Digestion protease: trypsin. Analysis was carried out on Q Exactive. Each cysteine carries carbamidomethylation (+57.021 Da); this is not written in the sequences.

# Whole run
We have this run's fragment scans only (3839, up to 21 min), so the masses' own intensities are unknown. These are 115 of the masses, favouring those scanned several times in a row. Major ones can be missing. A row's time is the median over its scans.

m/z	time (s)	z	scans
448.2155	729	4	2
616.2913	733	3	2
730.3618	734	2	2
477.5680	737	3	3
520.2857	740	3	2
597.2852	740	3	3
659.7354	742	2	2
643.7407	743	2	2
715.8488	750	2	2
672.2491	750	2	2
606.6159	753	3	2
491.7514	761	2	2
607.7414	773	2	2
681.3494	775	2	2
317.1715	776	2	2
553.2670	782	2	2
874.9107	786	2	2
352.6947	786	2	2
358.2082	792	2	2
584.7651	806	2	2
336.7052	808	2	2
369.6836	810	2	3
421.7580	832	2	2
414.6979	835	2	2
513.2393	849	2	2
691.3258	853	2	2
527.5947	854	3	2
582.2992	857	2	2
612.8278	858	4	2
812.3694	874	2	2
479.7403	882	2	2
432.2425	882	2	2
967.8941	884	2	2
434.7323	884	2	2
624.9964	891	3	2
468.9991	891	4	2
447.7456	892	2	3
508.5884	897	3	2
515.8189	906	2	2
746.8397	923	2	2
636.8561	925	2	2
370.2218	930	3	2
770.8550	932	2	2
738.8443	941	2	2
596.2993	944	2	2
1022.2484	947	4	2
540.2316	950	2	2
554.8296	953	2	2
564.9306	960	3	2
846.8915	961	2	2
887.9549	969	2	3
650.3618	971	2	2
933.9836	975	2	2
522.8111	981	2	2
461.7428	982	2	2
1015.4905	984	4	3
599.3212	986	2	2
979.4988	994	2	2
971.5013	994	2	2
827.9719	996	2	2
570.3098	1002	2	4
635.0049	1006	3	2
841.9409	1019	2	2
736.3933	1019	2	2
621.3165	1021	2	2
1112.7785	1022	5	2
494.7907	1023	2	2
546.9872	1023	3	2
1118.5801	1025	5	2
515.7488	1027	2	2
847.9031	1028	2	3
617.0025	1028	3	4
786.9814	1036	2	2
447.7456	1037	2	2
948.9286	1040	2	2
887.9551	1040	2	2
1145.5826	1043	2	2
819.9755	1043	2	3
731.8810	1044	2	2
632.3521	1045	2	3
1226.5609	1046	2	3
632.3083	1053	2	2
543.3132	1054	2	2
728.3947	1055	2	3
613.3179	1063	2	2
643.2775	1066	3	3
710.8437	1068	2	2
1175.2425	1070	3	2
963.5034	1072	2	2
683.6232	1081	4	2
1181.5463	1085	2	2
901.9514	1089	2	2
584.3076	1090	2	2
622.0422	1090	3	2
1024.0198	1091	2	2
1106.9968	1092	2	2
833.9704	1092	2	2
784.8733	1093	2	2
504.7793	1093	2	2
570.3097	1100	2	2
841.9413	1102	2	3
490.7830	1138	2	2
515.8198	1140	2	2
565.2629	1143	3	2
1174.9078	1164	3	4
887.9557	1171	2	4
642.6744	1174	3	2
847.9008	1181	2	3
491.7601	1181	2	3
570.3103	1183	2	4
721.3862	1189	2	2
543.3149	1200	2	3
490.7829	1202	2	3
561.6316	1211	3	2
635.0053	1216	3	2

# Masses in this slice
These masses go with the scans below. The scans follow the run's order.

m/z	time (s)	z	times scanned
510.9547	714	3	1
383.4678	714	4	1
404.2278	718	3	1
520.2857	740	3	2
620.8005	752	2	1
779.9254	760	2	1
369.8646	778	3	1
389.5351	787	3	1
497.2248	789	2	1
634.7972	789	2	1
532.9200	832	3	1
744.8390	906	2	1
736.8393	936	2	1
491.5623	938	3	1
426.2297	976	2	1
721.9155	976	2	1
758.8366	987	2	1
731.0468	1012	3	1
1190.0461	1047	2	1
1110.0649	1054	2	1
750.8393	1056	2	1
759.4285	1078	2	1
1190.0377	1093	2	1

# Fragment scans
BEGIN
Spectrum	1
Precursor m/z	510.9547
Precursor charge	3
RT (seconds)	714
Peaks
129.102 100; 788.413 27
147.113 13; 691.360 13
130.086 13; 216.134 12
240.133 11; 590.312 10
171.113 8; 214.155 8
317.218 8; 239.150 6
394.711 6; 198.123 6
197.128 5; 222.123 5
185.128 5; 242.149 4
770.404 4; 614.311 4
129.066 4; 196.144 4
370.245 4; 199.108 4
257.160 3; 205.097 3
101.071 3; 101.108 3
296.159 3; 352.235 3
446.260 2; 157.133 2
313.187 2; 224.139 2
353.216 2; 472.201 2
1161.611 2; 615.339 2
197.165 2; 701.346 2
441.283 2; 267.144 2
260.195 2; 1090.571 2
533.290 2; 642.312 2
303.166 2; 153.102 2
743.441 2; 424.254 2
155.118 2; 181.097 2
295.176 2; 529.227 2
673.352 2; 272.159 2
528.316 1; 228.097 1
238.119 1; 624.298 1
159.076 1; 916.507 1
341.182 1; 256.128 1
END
Candidate peptides:
  KQIASSKPTGSEGLK | 99%
Peaks accounted for: {"y1-18": 129.102, "y8": 788.413, "y1": 147.113, "y7": 691.360, "y1-17": 130.086, "int SK": 216.134, "b2-17": 240.133, "y6": 590.312, "int GL": 171.113, "int QI-28": 214.155, "y3": 317.218, "b2-18": 239.150, "y8^2": 394.711, "int SK-18": 198.123, "int IA": 185.128, "int QI": 242.149, "y8-18": 770.404, "b3": 370.245, "int PT": 199.108, "b2": 257.160, "Q immonium": 101.071, "a1": 101.108, "b3-18": 352.235, "y4": 446.260, "int IA-28": 157.133, "int QIA": 313.187, "b3-17": 353.216, "int PTGSE": 472.201, "y12": 1161.611, "b6": 615.339, "b4": 441.283, "y2": 260.195, "y11": 1090.571, "y5": 533.290, "int SSK": 303.166, "b7": 743.441, "b4-17": 424.254, "int PT-18": 181.097, "int PTGSEG": 529.227, "y7-18": 673.352, "int IAS": 272.159, "b5": 528.316, "int PTG-18": 238.119, "int AS": 159.076, "y9": 916.507, "int PTG": 256.128}

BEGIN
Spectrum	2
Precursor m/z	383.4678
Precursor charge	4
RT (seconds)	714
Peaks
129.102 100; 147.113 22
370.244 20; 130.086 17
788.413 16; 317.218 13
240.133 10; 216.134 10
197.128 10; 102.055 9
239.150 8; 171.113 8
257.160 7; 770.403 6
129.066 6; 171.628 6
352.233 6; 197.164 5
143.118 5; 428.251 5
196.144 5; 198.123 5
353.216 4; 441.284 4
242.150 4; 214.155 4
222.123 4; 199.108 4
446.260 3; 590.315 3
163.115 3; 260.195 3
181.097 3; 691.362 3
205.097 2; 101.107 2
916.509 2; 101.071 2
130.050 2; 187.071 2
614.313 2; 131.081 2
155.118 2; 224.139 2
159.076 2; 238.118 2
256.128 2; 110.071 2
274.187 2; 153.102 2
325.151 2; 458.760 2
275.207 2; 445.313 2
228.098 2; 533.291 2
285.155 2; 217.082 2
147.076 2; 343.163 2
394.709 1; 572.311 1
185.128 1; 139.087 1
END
Same neutral mass as scan 1, at another charge and at about the same time. Recurring here: that scan's y3, y4, y5, y6, y7, y8, y8^2 and y9.
Candidate peptides:
  KQIASSKPTGSEGLK | 99%
Peaks accounted for: {"y1-18": 129.102, "y1": 147.113, "b3": 370.244, "y1-17": 130.086, "y8": 788.413, "y3": 317.218, "b2-17": 240.133, "int SK": 216.134, "E immonium": 102.055, "b2-18": 239.150, "int GL": 171.113, "b2": 257.160, "y8-18": 770.403, "b3-18": 352.233, "int GL-28": 143.118, "y4-18": 428.251, "int SK-18": 198.123, "b3-17": 353.216, "b4": 441.284, "int QI": 242.150, "int QI-28": 214.155, "int PT": 199.108, "y4": 446.260, "y6": 590.315, "y2": 260.195, "int PT-18": 181.097, "y7": 691.362, "a1": 101.107, "y9": 916.509, "Q immonium": 101.071, "int EG": 187.071, "int AS-28": 131.081, "int AS": 159.076, "int PTG-18": 238.118, "int PTG": 256.128, "y9^2": 458.760, "y5": 533.291, "int SE": 217.082, "int PTGS": 343.163, "y8^2": 394.709, "int IA": 185.128}

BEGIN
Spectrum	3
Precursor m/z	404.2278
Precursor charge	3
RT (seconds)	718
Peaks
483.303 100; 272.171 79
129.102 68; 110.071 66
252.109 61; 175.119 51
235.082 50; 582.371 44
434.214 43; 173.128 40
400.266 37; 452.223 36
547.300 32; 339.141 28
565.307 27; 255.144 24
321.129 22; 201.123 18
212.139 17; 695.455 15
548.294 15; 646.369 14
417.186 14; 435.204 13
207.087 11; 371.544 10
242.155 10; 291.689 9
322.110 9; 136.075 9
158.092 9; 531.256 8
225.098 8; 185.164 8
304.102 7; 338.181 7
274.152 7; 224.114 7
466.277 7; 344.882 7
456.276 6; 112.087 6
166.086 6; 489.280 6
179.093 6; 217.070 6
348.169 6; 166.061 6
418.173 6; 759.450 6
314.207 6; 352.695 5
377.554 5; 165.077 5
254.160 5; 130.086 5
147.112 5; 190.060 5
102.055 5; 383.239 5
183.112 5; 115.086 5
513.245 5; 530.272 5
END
Candidate peptides:
  NHSIIVM[+15.9949]KPR | 99%
Peaks accounted for: {"y4-64": 483.303, "y2": 272.171, "H immonium": 110.071, "b2": 252.109, "y1": 175.119, "b2-17": 235.082, "y5-64": 582.371, "b4-18": 434.214, "int SI-28": 173.128, "y3": 400.266, "b4": 452.223, "y4": 547.300, "b3": 339.141, "b5": 565.307, "y2-17": 255.144, "b3-18": 321.129, "int SI": 201.123, "y6-64": 695.455, "y5": 646.369, "int HS-18": 207.087, "y4-64^2": 242.155, "b3-17": 322.110, "y1-17": 158.092, "int HS": 225.098, "int HSI": 338.181, "y4^2": 274.152, "a2": 224.114, "R-17 immonium": 112.087, "y6": 759.450, "int SII": 314.207, "y2-18": 254.160, "y3-17": 383.239, "int SI-18": 183.112, "y4-17": 530.272}

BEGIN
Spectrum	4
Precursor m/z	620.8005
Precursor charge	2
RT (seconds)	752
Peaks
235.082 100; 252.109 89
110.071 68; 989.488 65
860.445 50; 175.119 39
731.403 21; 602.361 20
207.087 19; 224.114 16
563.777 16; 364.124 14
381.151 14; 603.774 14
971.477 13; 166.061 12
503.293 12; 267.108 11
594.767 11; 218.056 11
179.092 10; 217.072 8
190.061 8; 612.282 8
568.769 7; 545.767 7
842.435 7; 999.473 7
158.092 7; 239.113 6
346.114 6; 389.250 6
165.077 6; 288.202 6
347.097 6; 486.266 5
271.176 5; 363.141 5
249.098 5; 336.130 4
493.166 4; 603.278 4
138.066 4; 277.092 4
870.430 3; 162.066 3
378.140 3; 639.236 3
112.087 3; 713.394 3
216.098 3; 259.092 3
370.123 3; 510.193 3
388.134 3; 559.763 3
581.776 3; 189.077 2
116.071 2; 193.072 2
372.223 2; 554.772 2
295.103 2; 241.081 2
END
Candidate peptides:
  NHEEEVNTLR | 99%
Peaks accounted for: {"b2-17": 235.082, "b2": 252.109, "H immonium": 110.071, "y8": 989.488, "y7": 860.445, "y1": 175.119, "y6": 731.403, "y5": 602.361, "a2": 224.114, "y9^2": 563.777, "b3-17": 364.124, "b3": 381.151, "y8-18": 971.477, "y4": 503.293, "int HE": 267.108, "p-17^2": 612.282, "y7-18": 842.435, "y1-17": 158.092, "int HE-28": 239.113, "y3": 389.250, "y2": 288.202, "y4-17": 486.266, "y2-17": 271.176, "b3-18": 363.141, "int HE-18": 249.098, "b4-17": 493.166, "b5": 639.236, "R-17 immonium": 112.087, "y6-18": 713.394, "int NT": 216.098, "int EE": 259.092, "int EEE-18": 370.123, "b4": 510.193, "int EEE": 388.134, "y3-17": 372.223, "y9-18^2": 554.772, "int EE-18": 241.081}

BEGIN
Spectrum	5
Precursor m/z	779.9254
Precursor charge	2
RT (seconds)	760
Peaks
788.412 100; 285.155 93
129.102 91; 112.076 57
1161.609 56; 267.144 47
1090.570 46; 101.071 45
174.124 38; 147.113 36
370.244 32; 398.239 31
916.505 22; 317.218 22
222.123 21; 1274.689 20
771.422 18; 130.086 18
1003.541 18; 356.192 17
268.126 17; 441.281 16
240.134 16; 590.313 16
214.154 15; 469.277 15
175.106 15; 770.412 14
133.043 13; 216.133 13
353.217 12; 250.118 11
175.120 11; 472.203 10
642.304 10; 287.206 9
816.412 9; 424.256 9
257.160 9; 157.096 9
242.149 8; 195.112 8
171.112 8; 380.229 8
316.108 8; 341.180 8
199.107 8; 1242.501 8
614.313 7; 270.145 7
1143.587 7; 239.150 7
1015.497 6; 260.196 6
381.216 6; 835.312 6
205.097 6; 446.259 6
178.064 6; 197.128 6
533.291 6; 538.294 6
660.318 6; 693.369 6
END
Compared with scan 1, the neutral mass is about 27.99 Da heavier. Shared peaks include that scan's y3, y4, y5, y6, y8, y9, y11 and y12. Shifted by that mass: that scan's b2 to 285.155, b3 to 398.239, b4 to 469.277.
Candidate peptides:
  [+27.9949]-KQIASSKPTGSEGLK | 80%
  K[+27.9949]QIASSKPTGSEGLK | 5%
The site of the modification is ambiguous.
Peaks accounted for (best match): {"y8": 788.412, "b2": 285.155, "a1": 129.102, "y12": 1161.609, "b2-18": 267.144, "y11": 1090.570, "Q immonium": 101.071, "y1": 147.113, "a3": 370.244, "b3": 398.239, "y9": 916.505, "y3": 317.218, "y13": 1274.689, "y1-17": 130.086, "y10": 1003.541, "b2-17": 268.126, "a4": 441.281, "y6": 590.313, "int QI-28": 214.154, "b4": 469.277, "int SK": 216.133, "int PTGSE": 472.203, "a2": 257.160, "b1": 157.096, "int QI": 242.149, "int GL": 171.112, "b3-18": 380.229, "int PT": 199.107, "y12-18": 1143.587, "y2": 260.196, "b3-17": 381.216, "y4": 446.259, "y5": 533.291, "b5-18": 538.294, "y14-17^2": 693.369}

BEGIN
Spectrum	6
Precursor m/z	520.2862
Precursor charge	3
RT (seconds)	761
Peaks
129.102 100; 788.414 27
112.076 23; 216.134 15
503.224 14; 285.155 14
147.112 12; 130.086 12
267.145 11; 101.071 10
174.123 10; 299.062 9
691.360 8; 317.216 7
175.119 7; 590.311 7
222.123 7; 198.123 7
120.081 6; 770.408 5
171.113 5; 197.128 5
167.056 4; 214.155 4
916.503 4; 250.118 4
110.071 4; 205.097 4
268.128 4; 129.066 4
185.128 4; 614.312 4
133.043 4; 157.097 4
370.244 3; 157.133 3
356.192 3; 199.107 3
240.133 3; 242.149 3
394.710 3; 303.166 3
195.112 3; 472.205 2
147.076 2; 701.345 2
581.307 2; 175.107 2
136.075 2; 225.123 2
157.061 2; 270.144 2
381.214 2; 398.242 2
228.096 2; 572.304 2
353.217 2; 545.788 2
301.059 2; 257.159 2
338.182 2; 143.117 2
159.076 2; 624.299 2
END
Compared with scan 1, this peptide measures about 27.99 Da heavier. Recurring here: scan 1's y1, y3, y6, y7, y8, y8^2 and y9. Moved by the same mass: that scan's b2 to 285.155, b3 to 398.242.
Candidate peptides:
  [+27.9949]-KQIASSKPTGSEGLK | 75%
  K[+27.9949]QIASSKPTGSEGLK | 10%
The site of the modification is ambiguous.
Peaks accounted for (best match): {"a1": 129.102, "y8": 788.414, "int SK": 216.134, "b2": 285.155, "y1": 147.112, "y1-17": 130.086, "Q immonium": 101.071, "y7": 691.360, "y3": 317.216, "y6": 590.311, "int SK-18": 198.123, "y8-18": 770.408, "int GL": 171.113, "int QI-28": 214.155, "y9": 916.503, "b2-17": 268.128, "int IA": 185.128, "b1": 157.097, "a3": 370.244, "int IA-28": 157.133, "int PT": 199.107, "int QI": 242.149, "y8^2": 394.710, "int SSK": 303.166, "int PTGSE": 472.205, "y12^2": 581.307, "b5-17^2": 270.144, "b3-17": 381.214, "b3": 398.242, "y6-18": 572.304, "y11^2": 545.788, "a2": 257.159, "int GL-28": 143.117, "int AS": 159.076}

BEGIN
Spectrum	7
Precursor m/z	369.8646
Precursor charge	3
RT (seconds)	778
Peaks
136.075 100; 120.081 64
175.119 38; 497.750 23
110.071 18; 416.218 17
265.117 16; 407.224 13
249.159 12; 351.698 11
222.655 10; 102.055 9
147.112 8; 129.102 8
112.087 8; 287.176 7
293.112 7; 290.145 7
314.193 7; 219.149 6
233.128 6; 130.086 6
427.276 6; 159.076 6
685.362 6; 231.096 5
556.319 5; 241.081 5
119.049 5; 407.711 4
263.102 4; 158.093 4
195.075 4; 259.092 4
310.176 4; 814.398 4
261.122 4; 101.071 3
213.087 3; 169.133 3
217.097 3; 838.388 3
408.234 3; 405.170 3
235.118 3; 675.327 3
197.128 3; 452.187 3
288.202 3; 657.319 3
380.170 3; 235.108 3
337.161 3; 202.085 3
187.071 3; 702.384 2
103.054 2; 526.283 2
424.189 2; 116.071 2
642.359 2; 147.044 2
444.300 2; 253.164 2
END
Candidate peptides:
  EYEIERLR | 75%
  EYIEERLR | 20%
These differ by one swap of neighbours.
Peaks accounted for (best match): {"Y immonium": 136.075, "y1": 175.119, "a2": 265.117, "y3^2": 222.655, "a1": 102.055, "R-17 immonium": 112.087, "y4^2": 287.176, "b2": 293.112, "y3-17": 427.276, "y4-17": 556.319, "y1-17": 158.093, "y2": 288.202, "y3": 444.300}

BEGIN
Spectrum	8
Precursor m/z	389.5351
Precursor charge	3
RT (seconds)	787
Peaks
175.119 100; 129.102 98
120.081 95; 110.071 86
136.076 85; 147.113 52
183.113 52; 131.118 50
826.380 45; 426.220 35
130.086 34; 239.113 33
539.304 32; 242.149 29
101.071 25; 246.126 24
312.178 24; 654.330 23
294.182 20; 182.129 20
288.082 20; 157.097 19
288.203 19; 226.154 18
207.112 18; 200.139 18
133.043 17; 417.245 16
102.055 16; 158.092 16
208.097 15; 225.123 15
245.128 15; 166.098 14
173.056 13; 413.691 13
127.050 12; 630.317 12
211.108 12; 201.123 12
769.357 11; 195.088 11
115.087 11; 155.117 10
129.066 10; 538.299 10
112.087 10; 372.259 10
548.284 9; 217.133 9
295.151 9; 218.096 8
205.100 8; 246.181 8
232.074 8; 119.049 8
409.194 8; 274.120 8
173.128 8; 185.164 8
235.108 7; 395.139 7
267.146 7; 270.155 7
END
Candidate peptides:
  LQVGDDLNHR | 99%
Peaks accounted for: {"y1": 175.119, "H immonium": 110.071, "y7": 826.380, "y3": 426.220, "y4": 539.304, "b2": 242.149, "Q immonium": 101.071, "y2": 312.178, "y5": 654.330, "int GDD": 288.082, "y1-17": 158.092, "b2-17": 225.123, "y7^2": 413.691, "y6": 769.357, "R-17 immonium": 112.087, "y2-17": 295.151, "y3-17^2": 205.100, "y3-17": 409.194, "y4^2": 270.155}

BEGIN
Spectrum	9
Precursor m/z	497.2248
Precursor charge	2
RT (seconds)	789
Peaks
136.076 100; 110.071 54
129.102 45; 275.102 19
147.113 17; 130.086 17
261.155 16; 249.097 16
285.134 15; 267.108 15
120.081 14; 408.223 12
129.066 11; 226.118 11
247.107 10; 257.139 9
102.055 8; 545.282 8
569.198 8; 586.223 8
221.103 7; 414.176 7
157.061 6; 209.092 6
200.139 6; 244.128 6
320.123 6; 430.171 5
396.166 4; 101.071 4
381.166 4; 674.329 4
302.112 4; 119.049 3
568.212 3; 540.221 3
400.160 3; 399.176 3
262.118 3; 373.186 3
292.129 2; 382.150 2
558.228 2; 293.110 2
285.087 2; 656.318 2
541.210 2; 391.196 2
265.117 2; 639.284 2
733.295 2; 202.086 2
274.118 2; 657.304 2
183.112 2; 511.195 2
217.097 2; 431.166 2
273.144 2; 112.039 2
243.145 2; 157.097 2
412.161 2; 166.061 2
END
Candidate peptides:
  [+27.9949]-QYEHFNK | 85%
Peaks accounted for: {"Y immonium": 136.076, "H immonium": 110.071, "y1-18": 129.102, "int YE-18": 275.102, "y1": 147.113, "y1-17": 130.086, "y2": 261.155, "int EH-18": 249.097, "int HF": 285.134, "int EH": 267.108, "F immonium": 120.081, "y3": 408.223, "a1": 129.066, "int HF-28": 257.139, "E immonium": 102.055, "y4": 545.282, "b4-17": 569.198, "b4": 586.223, "int EHF": 414.176, "b1": 157.061, "y2-17": 244.128, "b2": 320.123, "int YEH": 430.171, "int EHF-18": 396.166, "Q immonium": 101.071, "y5": 674.329, "b2-18": 302.112, "b4-18": 568.212, "int HFN": 399.176, "int FN": 262.118, "a2": 292.129, "a4": 558.228, "int YE": 293.110, "y5-18": 656.318, "y3-17": 391.196, "int YE-28": 265.117, "b5": 733.295, "y4^2": 273.144, "y2-18": 243.145, "int YEH-18": 412.161}

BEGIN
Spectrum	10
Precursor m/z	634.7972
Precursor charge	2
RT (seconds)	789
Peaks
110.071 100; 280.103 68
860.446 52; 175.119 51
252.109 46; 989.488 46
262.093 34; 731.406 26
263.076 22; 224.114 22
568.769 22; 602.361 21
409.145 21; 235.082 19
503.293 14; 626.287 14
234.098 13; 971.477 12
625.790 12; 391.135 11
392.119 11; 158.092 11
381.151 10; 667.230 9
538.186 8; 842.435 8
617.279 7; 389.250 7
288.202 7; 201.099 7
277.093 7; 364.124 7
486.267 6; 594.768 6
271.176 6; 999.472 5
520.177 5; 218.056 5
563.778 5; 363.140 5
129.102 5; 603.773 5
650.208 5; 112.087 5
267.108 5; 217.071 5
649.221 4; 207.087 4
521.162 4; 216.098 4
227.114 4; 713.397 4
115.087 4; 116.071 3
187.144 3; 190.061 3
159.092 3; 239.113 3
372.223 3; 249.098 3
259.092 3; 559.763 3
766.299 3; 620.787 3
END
Relative to scan 4, this peptide measures about 27.99 Da heavier. Shared peaks include scan 4's y2, y3, y4, y5, y6, y7, y8 and y9^2. Shifted by that mass: scan 4's b2 to 280.103, b3 to 409.145, b4 to 538.186, b5 to 667.230.
Candidate peptides:
  [+27.9949]-NHEEEVNTLR | 90%
Peaks accounted for: {"H immonium": 110.071, "b2": 280.103, "y7": 860.446, "y1": 175.119, "a2": 252.109, "y8": 989.488, "b2-18": 262.093, "y6": 731.406, "b2-17": 263.076, "y5": 602.361, "b3": 409.145, "y4": 503.293, "p-17^2": 626.287, "y8-18": 971.477, "p-18^2": 625.790, "b3-18": 391.135, "b3-17": 392.119, "y1-17": 158.092, "a3": 381.151, "b5": 667.230, "b4": 538.186, "y7-18": 842.435, "y3": 389.250, "y2": 288.202, "y4-17": 486.267, "y2-17": 271.176, "b4-18": 520.177, "y9^2": 563.778, "b5-17": 650.208, "R-17 immonium": 112.087, "int HE": 267.108, "b5-18": 649.221, "b4-17": 521.162, "int NT": 216.098, "y6-18": 713.397, "int HE-28": 239.113, "y3-17": 372.223, "int HE-18": 249.098, "int EE": 259.092, "b6": 766.299}

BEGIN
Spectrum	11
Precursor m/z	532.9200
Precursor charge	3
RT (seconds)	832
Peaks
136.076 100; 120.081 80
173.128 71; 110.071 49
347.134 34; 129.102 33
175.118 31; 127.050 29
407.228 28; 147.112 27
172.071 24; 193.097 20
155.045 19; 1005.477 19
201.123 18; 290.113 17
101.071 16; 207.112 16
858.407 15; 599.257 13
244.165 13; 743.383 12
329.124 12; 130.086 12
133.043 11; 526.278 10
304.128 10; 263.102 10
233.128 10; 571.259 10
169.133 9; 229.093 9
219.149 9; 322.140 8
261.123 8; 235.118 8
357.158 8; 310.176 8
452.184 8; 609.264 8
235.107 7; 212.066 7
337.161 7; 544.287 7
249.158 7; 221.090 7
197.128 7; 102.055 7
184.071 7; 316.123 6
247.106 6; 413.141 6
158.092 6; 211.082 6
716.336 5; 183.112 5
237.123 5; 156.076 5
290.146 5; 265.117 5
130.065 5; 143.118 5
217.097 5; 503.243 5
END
Candidate peptides:
  GNGYTVFDAQHPYK | 99%
Peaks accounted for: {"Y immonium": 136.076, "F immonium": 120.081, "int TV-28": 173.128, "H immonium": 110.071, "y1-18": 129.102, "y3": 407.228, "y1": 147.112, "b2": 172.071, "int GY-28": 193.097, "b2-17": 155.045, "y8": 1005.477, "int TV": 201.123, "Q immonium": 101.071, "y7": 858.407, "y6": 743.383, "y1-17": 130.086, "y4-18": 526.278, "int GYT-18": 304.128, "int FD": 263.102, "int PY-28": 233.128, "b3": 229.093, "int GYT": 322.140, "int PY": 261.123, "int HP": 235.118, "y2": 310.176, "int FD-28": 235.107, "b3-17": 212.066, "int AQH": 337.161, "y4": 544.287, "int GY": 221.090, "int YT-18": 247.106, "b3-18": 211.082, "int TV-18": 183.112, "int YT-28": 237.123, "int YT": 265.117, "y8^2": 503.243}

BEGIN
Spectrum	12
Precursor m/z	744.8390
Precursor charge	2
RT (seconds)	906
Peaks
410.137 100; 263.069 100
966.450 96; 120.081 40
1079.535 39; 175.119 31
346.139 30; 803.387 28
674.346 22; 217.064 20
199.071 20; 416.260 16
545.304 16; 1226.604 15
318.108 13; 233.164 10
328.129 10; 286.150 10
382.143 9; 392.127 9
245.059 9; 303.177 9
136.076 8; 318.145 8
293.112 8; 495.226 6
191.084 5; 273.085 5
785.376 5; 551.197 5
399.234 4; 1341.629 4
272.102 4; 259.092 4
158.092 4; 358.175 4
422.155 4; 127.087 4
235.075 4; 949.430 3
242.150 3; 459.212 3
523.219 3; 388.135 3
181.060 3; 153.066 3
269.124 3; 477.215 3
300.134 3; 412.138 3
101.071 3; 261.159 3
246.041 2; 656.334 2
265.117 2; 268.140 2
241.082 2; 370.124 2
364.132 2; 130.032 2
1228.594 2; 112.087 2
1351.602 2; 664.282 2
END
Candidate peptides:
  M[+15.9949]DFIYEEELQR | 99%
Peaks accounted for: {"b3": 410.137, "b2": 263.069, "y7": 966.450, "F immonium": 120.081, "y8": 1079.535, "y1": 175.119, "b3-64": 346.139, "y6": 803.387, "y5": 674.346, "b2-64": 199.071, "y3": 416.260, "y4": 545.304, "y9": 1226.604, "int FI-28": 233.164, "y2-17": 286.150, "a3": 382.143, "b3-18": 392.127, "b2-18": 245.059, "y2": 303.177, "Y immonium": 136.076, "int YE": 293.112, "a4": 495.226, "y6-18": 785.376, "int YEEE": 551.197, "y3-17": 399.234, "y10": 1341.629, "int EE": 259.092, "y1-17": 158.092, "int YEE": 422.155, "a2": 235.075, "y7-17": 949.430, "int LQ": 242.150, "b4": 523.219, "int EEE": 388.135, "Q immonium": 101.071, "int FI": 261.159, "y5-18": 656.334, "int YE-28": 265.117, "int EE-18": 241.082, "int EEE-18": 370.124, "R-17 immonium": 112.087}

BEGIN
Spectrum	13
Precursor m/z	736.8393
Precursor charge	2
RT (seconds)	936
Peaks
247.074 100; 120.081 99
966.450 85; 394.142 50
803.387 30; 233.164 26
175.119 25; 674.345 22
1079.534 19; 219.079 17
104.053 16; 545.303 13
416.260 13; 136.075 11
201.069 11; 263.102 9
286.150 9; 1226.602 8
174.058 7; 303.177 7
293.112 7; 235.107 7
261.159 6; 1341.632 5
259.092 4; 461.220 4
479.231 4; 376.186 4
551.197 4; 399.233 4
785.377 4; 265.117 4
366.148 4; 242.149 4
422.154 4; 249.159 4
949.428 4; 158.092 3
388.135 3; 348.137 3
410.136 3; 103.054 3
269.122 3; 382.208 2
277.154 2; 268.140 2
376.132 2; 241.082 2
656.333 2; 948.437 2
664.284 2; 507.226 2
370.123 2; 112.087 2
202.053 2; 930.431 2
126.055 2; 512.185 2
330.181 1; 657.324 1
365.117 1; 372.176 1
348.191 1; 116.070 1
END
Compared with scan 12, this peptide measures about 16.00 Da lighter. Shared peaks include that scan's y3, y4, y5, y6, y7, y8, y9 and y10. Shifted by that mass: that scan's b2 to 247.074, b3 to 394.142, b4 to 507.226.
Candidate peptides:
  MDFIYEEELQR | 99%
Peaks accounted for: {"b2": 247.074, "F immonium": 120.081, "y7": 966.450, "b3": 394.142, "y6": 803.387, "int FI-28": 233.164, "y1": 175.119, "y5": 674.345, "y8": 1079.534, "a2": 219.079, "M immonium": 104.053, "y4": 545.303, "y3": 416.260, "Y immonium": 136.075, "int DF": 263.102, "y2-17": 286.150, "y9": 1226.602, "y2": 303.177, "int YE": 293.112, "int DF-28": 235.107, "int FI": 261.159, "y10": 1341.632, "int EE": 259.092, "a4": 479.231, "int DFI": 376.186, "int YEEE": 551.197, "y3-17": 399.233, "y6-18": 785.377, "int YE-28": 265.117, "a3": 366.148, "int LQ": 242.149, "int YEE": 422.154, "int IY-28": 249.159, "y7-17": 949.428, "y1-17": 158.092, "int EEE": 388.135, "int IY": 277.154, "b3-18": 376.132, "int EE-18": 241.082, "y5-18": 656.333, "y7-18": 948.437, "b4": 507.226, "int EEE-18": 370.123, "R-17 immonium": 112.087, "y5-17": 657.324, "int EEL": 372.176}

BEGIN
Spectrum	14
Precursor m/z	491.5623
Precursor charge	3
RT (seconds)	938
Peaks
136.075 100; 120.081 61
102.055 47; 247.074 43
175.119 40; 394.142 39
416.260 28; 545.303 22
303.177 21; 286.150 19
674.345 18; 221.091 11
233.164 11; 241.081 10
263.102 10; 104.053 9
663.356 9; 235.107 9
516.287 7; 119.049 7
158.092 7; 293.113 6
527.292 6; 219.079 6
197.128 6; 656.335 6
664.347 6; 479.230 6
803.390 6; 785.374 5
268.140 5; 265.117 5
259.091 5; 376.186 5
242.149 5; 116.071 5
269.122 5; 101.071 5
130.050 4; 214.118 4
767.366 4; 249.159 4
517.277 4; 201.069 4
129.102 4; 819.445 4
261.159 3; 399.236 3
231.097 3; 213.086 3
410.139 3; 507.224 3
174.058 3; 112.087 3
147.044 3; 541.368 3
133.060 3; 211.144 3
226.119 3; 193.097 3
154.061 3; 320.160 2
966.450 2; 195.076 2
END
The same neutral mass as scan 13, at another charge and at about the same time. The peaks in common include scan 13's b4, y1, y2, y3, y4, y5, y6 and y7.
Candidate peptides:
  MDFIYEEELQR | 99%
Peaks accounted for: {"Y immonium": 136.075, "F immonium": 120.081, "E immonium": 102.055, "b2": 247.074, "y1": 175.119, "b3": 394.142, "y3": 416.260, "y4": 545.303, "y2": 303.177, "y2-17": 286.150, "y5": 674.345, "int FI-28": 233.164, "int EE-18": 241.081, "int DF": 263.102, "M immonium": 104.053, "int DF-28": 235.107, "y1-17": 158.092, "int YE": 293.113, "y4-18": 527.292, "a2": 219.079, "y5-18": 656.335, "a4": 479.230, "y6": 803.390, "y6-18": 785.374, "int YE-28": 265.117, "int EE": 259.091, "int DFI": 376.186, "int LQ": 242.149, "Q immonium": 101.071, "int FI": 261.159, "y3-17": 399.236, "int EE-28": 231.097, "b4": 507.224, "R-17 immonium": 112.087, "y7": 966.450}

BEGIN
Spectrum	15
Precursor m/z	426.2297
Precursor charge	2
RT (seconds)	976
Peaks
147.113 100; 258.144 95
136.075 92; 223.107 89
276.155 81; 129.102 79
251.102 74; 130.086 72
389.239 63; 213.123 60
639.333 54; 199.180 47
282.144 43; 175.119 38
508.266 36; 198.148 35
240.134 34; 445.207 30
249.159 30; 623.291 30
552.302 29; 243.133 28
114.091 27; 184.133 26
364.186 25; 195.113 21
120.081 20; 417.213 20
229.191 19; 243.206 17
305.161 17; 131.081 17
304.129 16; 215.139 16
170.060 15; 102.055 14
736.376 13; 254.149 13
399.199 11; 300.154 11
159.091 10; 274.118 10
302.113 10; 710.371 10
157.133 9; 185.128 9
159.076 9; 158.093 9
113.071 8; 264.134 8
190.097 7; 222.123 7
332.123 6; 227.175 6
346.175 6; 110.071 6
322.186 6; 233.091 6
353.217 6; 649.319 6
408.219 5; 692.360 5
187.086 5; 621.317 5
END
Candidate peptides:
  [+27.9949]-LASYLEK | 85%
Peaks accounted for: {"y1": 147.113, "y2-18": 258.144, "Y immonium": 136.075, "int SY-28": 223.107, "y2": 276.155, "y1-18": 129.102, "int SY": 251.102, "y1-17": 130.086, "y3": 389.239, "b2": 213.123, "y5": 639.333, "b3-18": 282.144, "b4-18": 445.207, "y4": 552.302, "int LE": 243.133, "a1": 114.091, "int SYL": 364.186, "b2-18": 195.113, "int AS-28": 131.081, "int LE-28": 215.139, "E immonium": 102.055, "b3": 300.154, "y6": 710.371, "a2": 185.128, "int AS": 159.076, "int SYL-18": 346.175, "int SY-18": 233.091, "y6-18": 692.360, "y5-18": 621.317}

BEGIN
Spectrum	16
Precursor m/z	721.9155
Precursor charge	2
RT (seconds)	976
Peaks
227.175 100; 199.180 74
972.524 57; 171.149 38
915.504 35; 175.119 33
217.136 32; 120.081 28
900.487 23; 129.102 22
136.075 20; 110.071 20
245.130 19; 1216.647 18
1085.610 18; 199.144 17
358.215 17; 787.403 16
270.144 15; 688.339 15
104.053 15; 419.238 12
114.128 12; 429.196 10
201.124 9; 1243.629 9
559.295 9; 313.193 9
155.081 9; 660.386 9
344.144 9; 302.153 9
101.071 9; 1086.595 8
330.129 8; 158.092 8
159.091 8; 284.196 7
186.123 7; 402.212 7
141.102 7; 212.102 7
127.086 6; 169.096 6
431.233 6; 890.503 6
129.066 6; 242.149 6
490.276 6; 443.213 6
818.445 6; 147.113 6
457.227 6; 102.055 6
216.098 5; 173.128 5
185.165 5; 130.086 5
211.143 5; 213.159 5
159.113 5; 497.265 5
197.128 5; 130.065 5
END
Candidate peptides:
  IIMIGPGTGLAPFR | 99%
Peaks accounted for: {"b2": 227.175, "a2": 199.180, "y10": 972.524, "y9": 915.504, "y1": 175.119, "int IM-28": 217.136, "F immonium": 120.081, "int IM": 245.130, "y12": 1216.647, "y11": 1085.610, "b3": 358.215, "M immonium": 104.053, "y3": 419.238, "int GP": 155.081, "y6": 660.386, "int MIG": 302.153, "y1-17": 158.092, "y3-17": 402.212, "int AP-28": 141.102, "int GPG": 212.102, "int GP-28": 127.086, "int AP": 169.096, "int GLA": 242.149, "y4": 490.276, "y8": 818.445, "int GTG": 216.098}

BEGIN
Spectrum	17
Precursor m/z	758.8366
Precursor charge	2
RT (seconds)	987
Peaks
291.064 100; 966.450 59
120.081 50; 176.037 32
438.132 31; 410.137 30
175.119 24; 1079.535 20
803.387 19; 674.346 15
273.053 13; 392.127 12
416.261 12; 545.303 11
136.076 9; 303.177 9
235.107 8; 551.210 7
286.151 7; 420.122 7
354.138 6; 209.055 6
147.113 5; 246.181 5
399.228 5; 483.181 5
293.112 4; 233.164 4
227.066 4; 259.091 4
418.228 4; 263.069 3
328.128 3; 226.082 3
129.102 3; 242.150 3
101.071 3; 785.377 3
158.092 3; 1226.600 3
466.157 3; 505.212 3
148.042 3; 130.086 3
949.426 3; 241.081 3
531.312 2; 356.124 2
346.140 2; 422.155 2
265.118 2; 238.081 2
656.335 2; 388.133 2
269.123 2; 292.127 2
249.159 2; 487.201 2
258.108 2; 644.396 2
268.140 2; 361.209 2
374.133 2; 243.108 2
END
Relative to scan 12, this peptide measures about 28.00 Da heavier. The peaks in common include scan 12's y2, y3, y4, y5, y6, y7, y8 and y9. Shifted by that mass: scan 12's b2 to 291.064, b3 to 438.132.
Candidate peptides:
  [+27.9949]-M[+15.9949]DFIYEEELQR | 85%
Peaks accounted for: {"b2": 291.064, "y7": 966.450, "F immonium": 120.081, "b1": 176.037, "b3": 438.132, "a3": 410.137, "y1": 175.119, "y8": 1079.535, "y6": 803.387, "y5": 674.346, "b2-18": 273.053, "y3": 416.261, "y4": 545.303, "Y immonium": 136.076, "y2": 303.177, "y2-17": 286.151, "b3-18": 420.122, "int YE": 293.112, "b2-64": 227.066, "int EE": 259.091, "a2": 263.069, "int LQ": 242.150, "Q immonium": 101.071, "y6-18": 785.377, "y1-17": 158.092, "y9": 1226.600, "a1": 148.042, "y7-17": 949.426, "int EE-18": 241.081, "int YEE": 422.155, "int YE-28": 265.118, "y5-18": 656.335, "int EEE": 388.133, "b3-64": 374.133}

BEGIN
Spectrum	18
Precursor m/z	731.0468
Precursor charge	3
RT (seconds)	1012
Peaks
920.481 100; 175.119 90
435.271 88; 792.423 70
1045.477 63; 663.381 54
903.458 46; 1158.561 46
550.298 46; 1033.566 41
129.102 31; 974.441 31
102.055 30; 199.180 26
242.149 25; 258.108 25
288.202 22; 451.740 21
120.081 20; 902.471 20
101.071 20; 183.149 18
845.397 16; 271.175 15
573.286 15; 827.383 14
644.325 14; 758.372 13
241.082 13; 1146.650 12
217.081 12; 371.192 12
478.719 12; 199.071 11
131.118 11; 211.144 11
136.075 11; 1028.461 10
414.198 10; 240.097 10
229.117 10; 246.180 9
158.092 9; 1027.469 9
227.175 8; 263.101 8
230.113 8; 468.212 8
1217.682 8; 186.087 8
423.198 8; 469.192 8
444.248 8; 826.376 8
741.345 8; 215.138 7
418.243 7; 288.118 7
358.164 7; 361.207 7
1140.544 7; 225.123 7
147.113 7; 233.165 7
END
Candidate peptides:
  KSDLEANSEALIQEIDFLR | 99%
Peaks accounted for: {"y7": 920.481, "y1": 175.119, "y3": 435.271, "y6": 792.423, "b10": 1045.477, "y5": 663.381, "y7-17": 903.458, "b11": 1158.561, "y4": 550.298, "y8": 1033.566, "b9": 974.441, "E immonium": 102.055, "int LI-28": 199.180, "int IQ": 242.149, "int QE": 258.108, "y2": 288.202, "y7-18^2": 451.740, "F immonium": 120.081, "y7-18": 902.471, "Q immonium": 101.071, "b8": 845.397, "y2-17": 271.175, "b5": 573.286, "b8-18": 827.383, "b6": 644.325, "b7": 758.372, "y9": 1146.650, "int SE": 217.081, "int IQE": 371.192, "b9-18^2": 478.719, "int SE-18": 199.071, "b8-18^2": 414.198, "int QE-18": 240.097, "int DL": 229.117, "y1-17": 158.092, "b10-18": 1027.469, "int LI": 227.175, "int DF": 263.101, "int QE-28": 230.113, "y10": 1217.682, "int AN": 186.087, "b4": 444.248, "b7-17": 741.345, "y3-17": 418.243, "int SEA": 288.118, "b11-18": 1140.544}

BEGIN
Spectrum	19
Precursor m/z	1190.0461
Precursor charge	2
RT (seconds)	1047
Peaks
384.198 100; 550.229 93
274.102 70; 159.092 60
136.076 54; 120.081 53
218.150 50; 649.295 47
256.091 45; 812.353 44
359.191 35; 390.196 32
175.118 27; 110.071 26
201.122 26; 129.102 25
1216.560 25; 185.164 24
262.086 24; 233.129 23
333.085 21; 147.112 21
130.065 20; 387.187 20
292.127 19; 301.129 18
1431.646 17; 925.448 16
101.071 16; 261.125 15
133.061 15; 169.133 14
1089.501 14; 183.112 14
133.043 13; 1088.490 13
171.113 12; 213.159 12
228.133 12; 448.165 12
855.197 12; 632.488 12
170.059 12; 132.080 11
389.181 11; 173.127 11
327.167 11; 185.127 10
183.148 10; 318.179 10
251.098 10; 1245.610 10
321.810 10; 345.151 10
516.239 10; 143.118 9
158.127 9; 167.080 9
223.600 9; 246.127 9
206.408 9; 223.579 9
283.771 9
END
Candidate peptides:
  ASDIWNM[+15.9949]ISQGAYLYVCGDAK with an M+1 precursor | 95%
Peaks accounted for: {"y5": 550.229, "b3": 274.102, "W immonium": 159.092, "Y immonium": 136.076, "y2": 218.150, "y6": 649.295, "b3-18": 256.091, "y7": 812.353, "a4": 359.191, "y4": 390.196, "y2-17": 201.122, "y1-18": 129.102, "y11": 1216.560, "int NM[+15.9949]": 262.086, "int M[+15.9949]I-28": 233.129, "int CGD": 333.085, "y1": 147.112, "b4": 387.187, "int GAY": 292.127, "int WN": 301.129, "y13": 1431.646, "y8": 925.448, "Q immonium": 101.071, "int M[+15.9949]I": 261.125, "y9 iso1": 1089.501, "C(cam) immonium": 133.043, "y9": 1088.490, "int WNM[+15.9949]": 448.165}

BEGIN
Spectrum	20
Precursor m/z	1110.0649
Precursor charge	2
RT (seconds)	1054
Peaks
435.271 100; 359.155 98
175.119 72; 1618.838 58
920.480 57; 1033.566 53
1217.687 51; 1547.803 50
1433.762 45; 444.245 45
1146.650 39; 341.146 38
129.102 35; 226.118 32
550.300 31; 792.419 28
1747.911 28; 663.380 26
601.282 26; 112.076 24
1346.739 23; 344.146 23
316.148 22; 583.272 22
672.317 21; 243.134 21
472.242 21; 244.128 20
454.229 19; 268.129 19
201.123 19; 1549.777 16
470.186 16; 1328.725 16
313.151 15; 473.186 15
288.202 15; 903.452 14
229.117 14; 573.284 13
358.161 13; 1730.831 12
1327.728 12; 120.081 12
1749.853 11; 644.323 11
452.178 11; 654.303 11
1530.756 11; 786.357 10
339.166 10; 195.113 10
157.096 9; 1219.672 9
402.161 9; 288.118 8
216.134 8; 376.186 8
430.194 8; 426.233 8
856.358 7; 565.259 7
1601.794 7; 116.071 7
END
Relative to scan 18, this peptide measures about 28.00 Da heavier. The peaks in common include that scan's y3, y4, y5, y6, y7, y8, y9 and y10. Moved by the same mass: that scan's b4 to 472.242, b5 to 601.282, b6 to 672.317, b7 to 786.357.
Candidate peptides:
  [+27.9949]-KSDLEANSEALIQEIDFLR | 90%
Peaks accounted for: {"y3": 435.271, "b3": 359.155, "y1": 175.119, "y14": 1618.838, "y7": 920.480, "y8": 1033.566, "y10": 1217.687, "y13": 1547.803, "y12": 1433.762, "a4": 444.245, "y9": 1146.650, "b3-18": 341.146, "a1": 129.102, "b2-18": 226.118, "y4": 550.300, "y6": 792.419, "y5": 663.380, "b5": 601.282, "y11": 1346.739, "int SDL": 316.148, "b5-18": 583.272, "b6": 672.317, "int LE": 243.134, "b4": 472.242, "b2": 244.128, "b4-18": 454.229, "int DL-28": 201.123, "y11-18": 1328.725, "y2": 288.202, "y7-17": 903.452, "int DL": 229.117, "a5": 573.284, "int DLE": 358.161, "F immonium": 120.081, "a6": 644.323, "b6-18": 654.303, "b7": 786.357, "b1": 157.096, "int EANS": 402.161, "int SEA": 288.118, "a2": 216.134, "int IDF": 376.186, "b8-17": 856.358}

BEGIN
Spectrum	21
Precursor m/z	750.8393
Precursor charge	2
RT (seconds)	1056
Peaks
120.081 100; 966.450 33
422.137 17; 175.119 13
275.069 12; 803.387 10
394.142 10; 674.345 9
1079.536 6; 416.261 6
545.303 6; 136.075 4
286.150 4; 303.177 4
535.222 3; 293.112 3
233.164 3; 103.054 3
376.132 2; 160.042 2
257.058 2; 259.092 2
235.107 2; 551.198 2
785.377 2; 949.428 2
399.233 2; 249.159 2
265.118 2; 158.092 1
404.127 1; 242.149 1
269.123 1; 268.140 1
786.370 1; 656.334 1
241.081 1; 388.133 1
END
Relative to scan 17, this peptide measures about 15.99 Da lighter. Recurring here: that scan's y1, y2, y3, y4, y5, y6, y7 and y8. Shifted by that mass: scan 17's b1 to 160.042, b2 to 275.069, b3 to 422.137.
Candidate peptides:
  [+27.9949]-MDFIYEEELQR | 90%
Peaks accounted for: {"F immonium": 120.081, "y7": 966.450, "b3": 422.137, "y1": 175.119, "b2": 275.069, "y6": 803.387, "a3": 394.142, "y5": 674.345, "y8": 1079.536, "y3": 416.261, "y4": 545.303, "Y immonium": 136.075, "y2-17": 286.150, "y2": 303.177, "b4": 535.222, "int YE": 293.112, "b1": 160.042, "b2-18": 257.058, "int EE": 259.092, "int YEEE": 551.198, "y6-18": 785.377, "y7-17": 949.428, "y3-17": 399.233, "int YE-28": 265.118, "y1-17": 158.092, "b3-18": 404.127, "int LQ": 242.149, "y5-18": 656.334, "int EE-18": 241.081, "int EEE": 388.133}

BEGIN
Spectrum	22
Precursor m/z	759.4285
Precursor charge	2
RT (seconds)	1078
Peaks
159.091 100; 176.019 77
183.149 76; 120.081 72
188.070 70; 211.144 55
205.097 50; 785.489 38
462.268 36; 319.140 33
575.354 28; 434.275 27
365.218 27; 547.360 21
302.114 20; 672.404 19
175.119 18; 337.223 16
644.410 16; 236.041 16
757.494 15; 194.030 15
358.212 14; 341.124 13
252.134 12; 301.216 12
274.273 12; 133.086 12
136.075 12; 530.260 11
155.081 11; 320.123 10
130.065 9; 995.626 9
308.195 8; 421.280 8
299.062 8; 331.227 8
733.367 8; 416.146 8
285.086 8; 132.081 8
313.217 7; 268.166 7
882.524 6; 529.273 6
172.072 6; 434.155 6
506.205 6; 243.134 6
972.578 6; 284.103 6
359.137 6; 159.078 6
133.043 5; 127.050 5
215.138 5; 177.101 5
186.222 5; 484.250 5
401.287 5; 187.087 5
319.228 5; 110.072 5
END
Candidate peptides:
  LPPGPIPIPIFGNW | 99%
Peaks accounted for: {"W immonium": 159.091, "a2": 183.149, "F immonium": 120.081, "b2": 211.144, "y1": 205.097, "b8": 785.489, "b5": 462.268, "y2": 319.140, "b6": 575.354, "a5": 434.275, "b4": 365.218, "a6": 547.360, "y2-17": 302.114, "b7": 672.404, "a4": 337.223, "a7": 644.410, "a8": 757.494, "int PIF": 358.212, "int PPG": 252.134, "int PG": 155.081, "b10": 995.626, "b3": 308.195, "int PIPI": 421.280, "y6": 733.367, "int GPI": 268.166, "int PIFGN": 529.273, "int GN": 172.072, "y4-17": 506.205, "y3-17": 359.137, "y1-18": 187.087}

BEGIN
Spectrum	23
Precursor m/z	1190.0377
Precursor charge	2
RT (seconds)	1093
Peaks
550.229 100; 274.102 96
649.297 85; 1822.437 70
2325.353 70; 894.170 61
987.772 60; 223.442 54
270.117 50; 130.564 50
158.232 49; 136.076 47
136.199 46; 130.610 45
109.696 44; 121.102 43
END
Candidate peptides:
  ASDIWN[+0.9840]M[+15.9949]ISQGAYLYVCGDAK | 40%
  ASDIWNM[+15.9949]ISQ[+0.9840]GAYLYVCGDAK | 10%
  ASDIWNM[+15.9949]ISQGAYLYVCGDAK with an M+1 precursor | 10%
A deamidated peptide is hard to tell from a heavier isotope of the unmodified one.
Peaks accounted for (best match): {"y5": 550.229, "b3": 274.102, "y6": 649.297, "Y immonium": 136.076}

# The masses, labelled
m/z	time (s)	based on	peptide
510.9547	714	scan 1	KQIASSKPTGSEGLK
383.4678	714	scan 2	KQIASSKPTGSEGLK
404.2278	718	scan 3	NHSIIVM[+15.9949]KPR
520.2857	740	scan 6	[+27.9949]-KQIASSKPTGSEGLK (site uncertain)
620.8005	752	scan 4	NHEEEVNTLR
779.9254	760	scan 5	[+27.9949]-KQIASSKPTGSEGLK (site uncertain)
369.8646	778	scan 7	EYEIERLR (uncertain)
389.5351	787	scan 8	LQVGDDLNHR
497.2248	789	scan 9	[+27.9949]-QYEHFNK
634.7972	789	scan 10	[+27.9949]-NHEEEVNTLR
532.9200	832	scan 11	GNGYTVFDAQHPYK
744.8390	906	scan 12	M[+15.9949]DFIYEEELQR
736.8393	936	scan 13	MDFIYEEELQR
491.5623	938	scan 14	MDFIYEEELQR
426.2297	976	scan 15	[+27.9949]-LASYLEK
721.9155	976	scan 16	IIMIGPGTGLAPFR
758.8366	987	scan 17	[+27.9949]-M[+15.9949]DFIYEEELQR
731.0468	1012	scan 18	KSDLEANSEALIQEIDFLR
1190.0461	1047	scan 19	ASDIWNM[+15.9949]ISQGAYLYVCGDAK with an M+1 precursor
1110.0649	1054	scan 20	[+27.9949]-KSDLEANSEALIQEIDFLR
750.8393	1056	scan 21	[+27.9949]-MDFIYEEELQR
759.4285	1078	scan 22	LPPGPIPIPIFGNW
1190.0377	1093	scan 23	ASDIWN[+0.9840]M[+15.9949]ISQGAYLYVCGDAK (only a guess)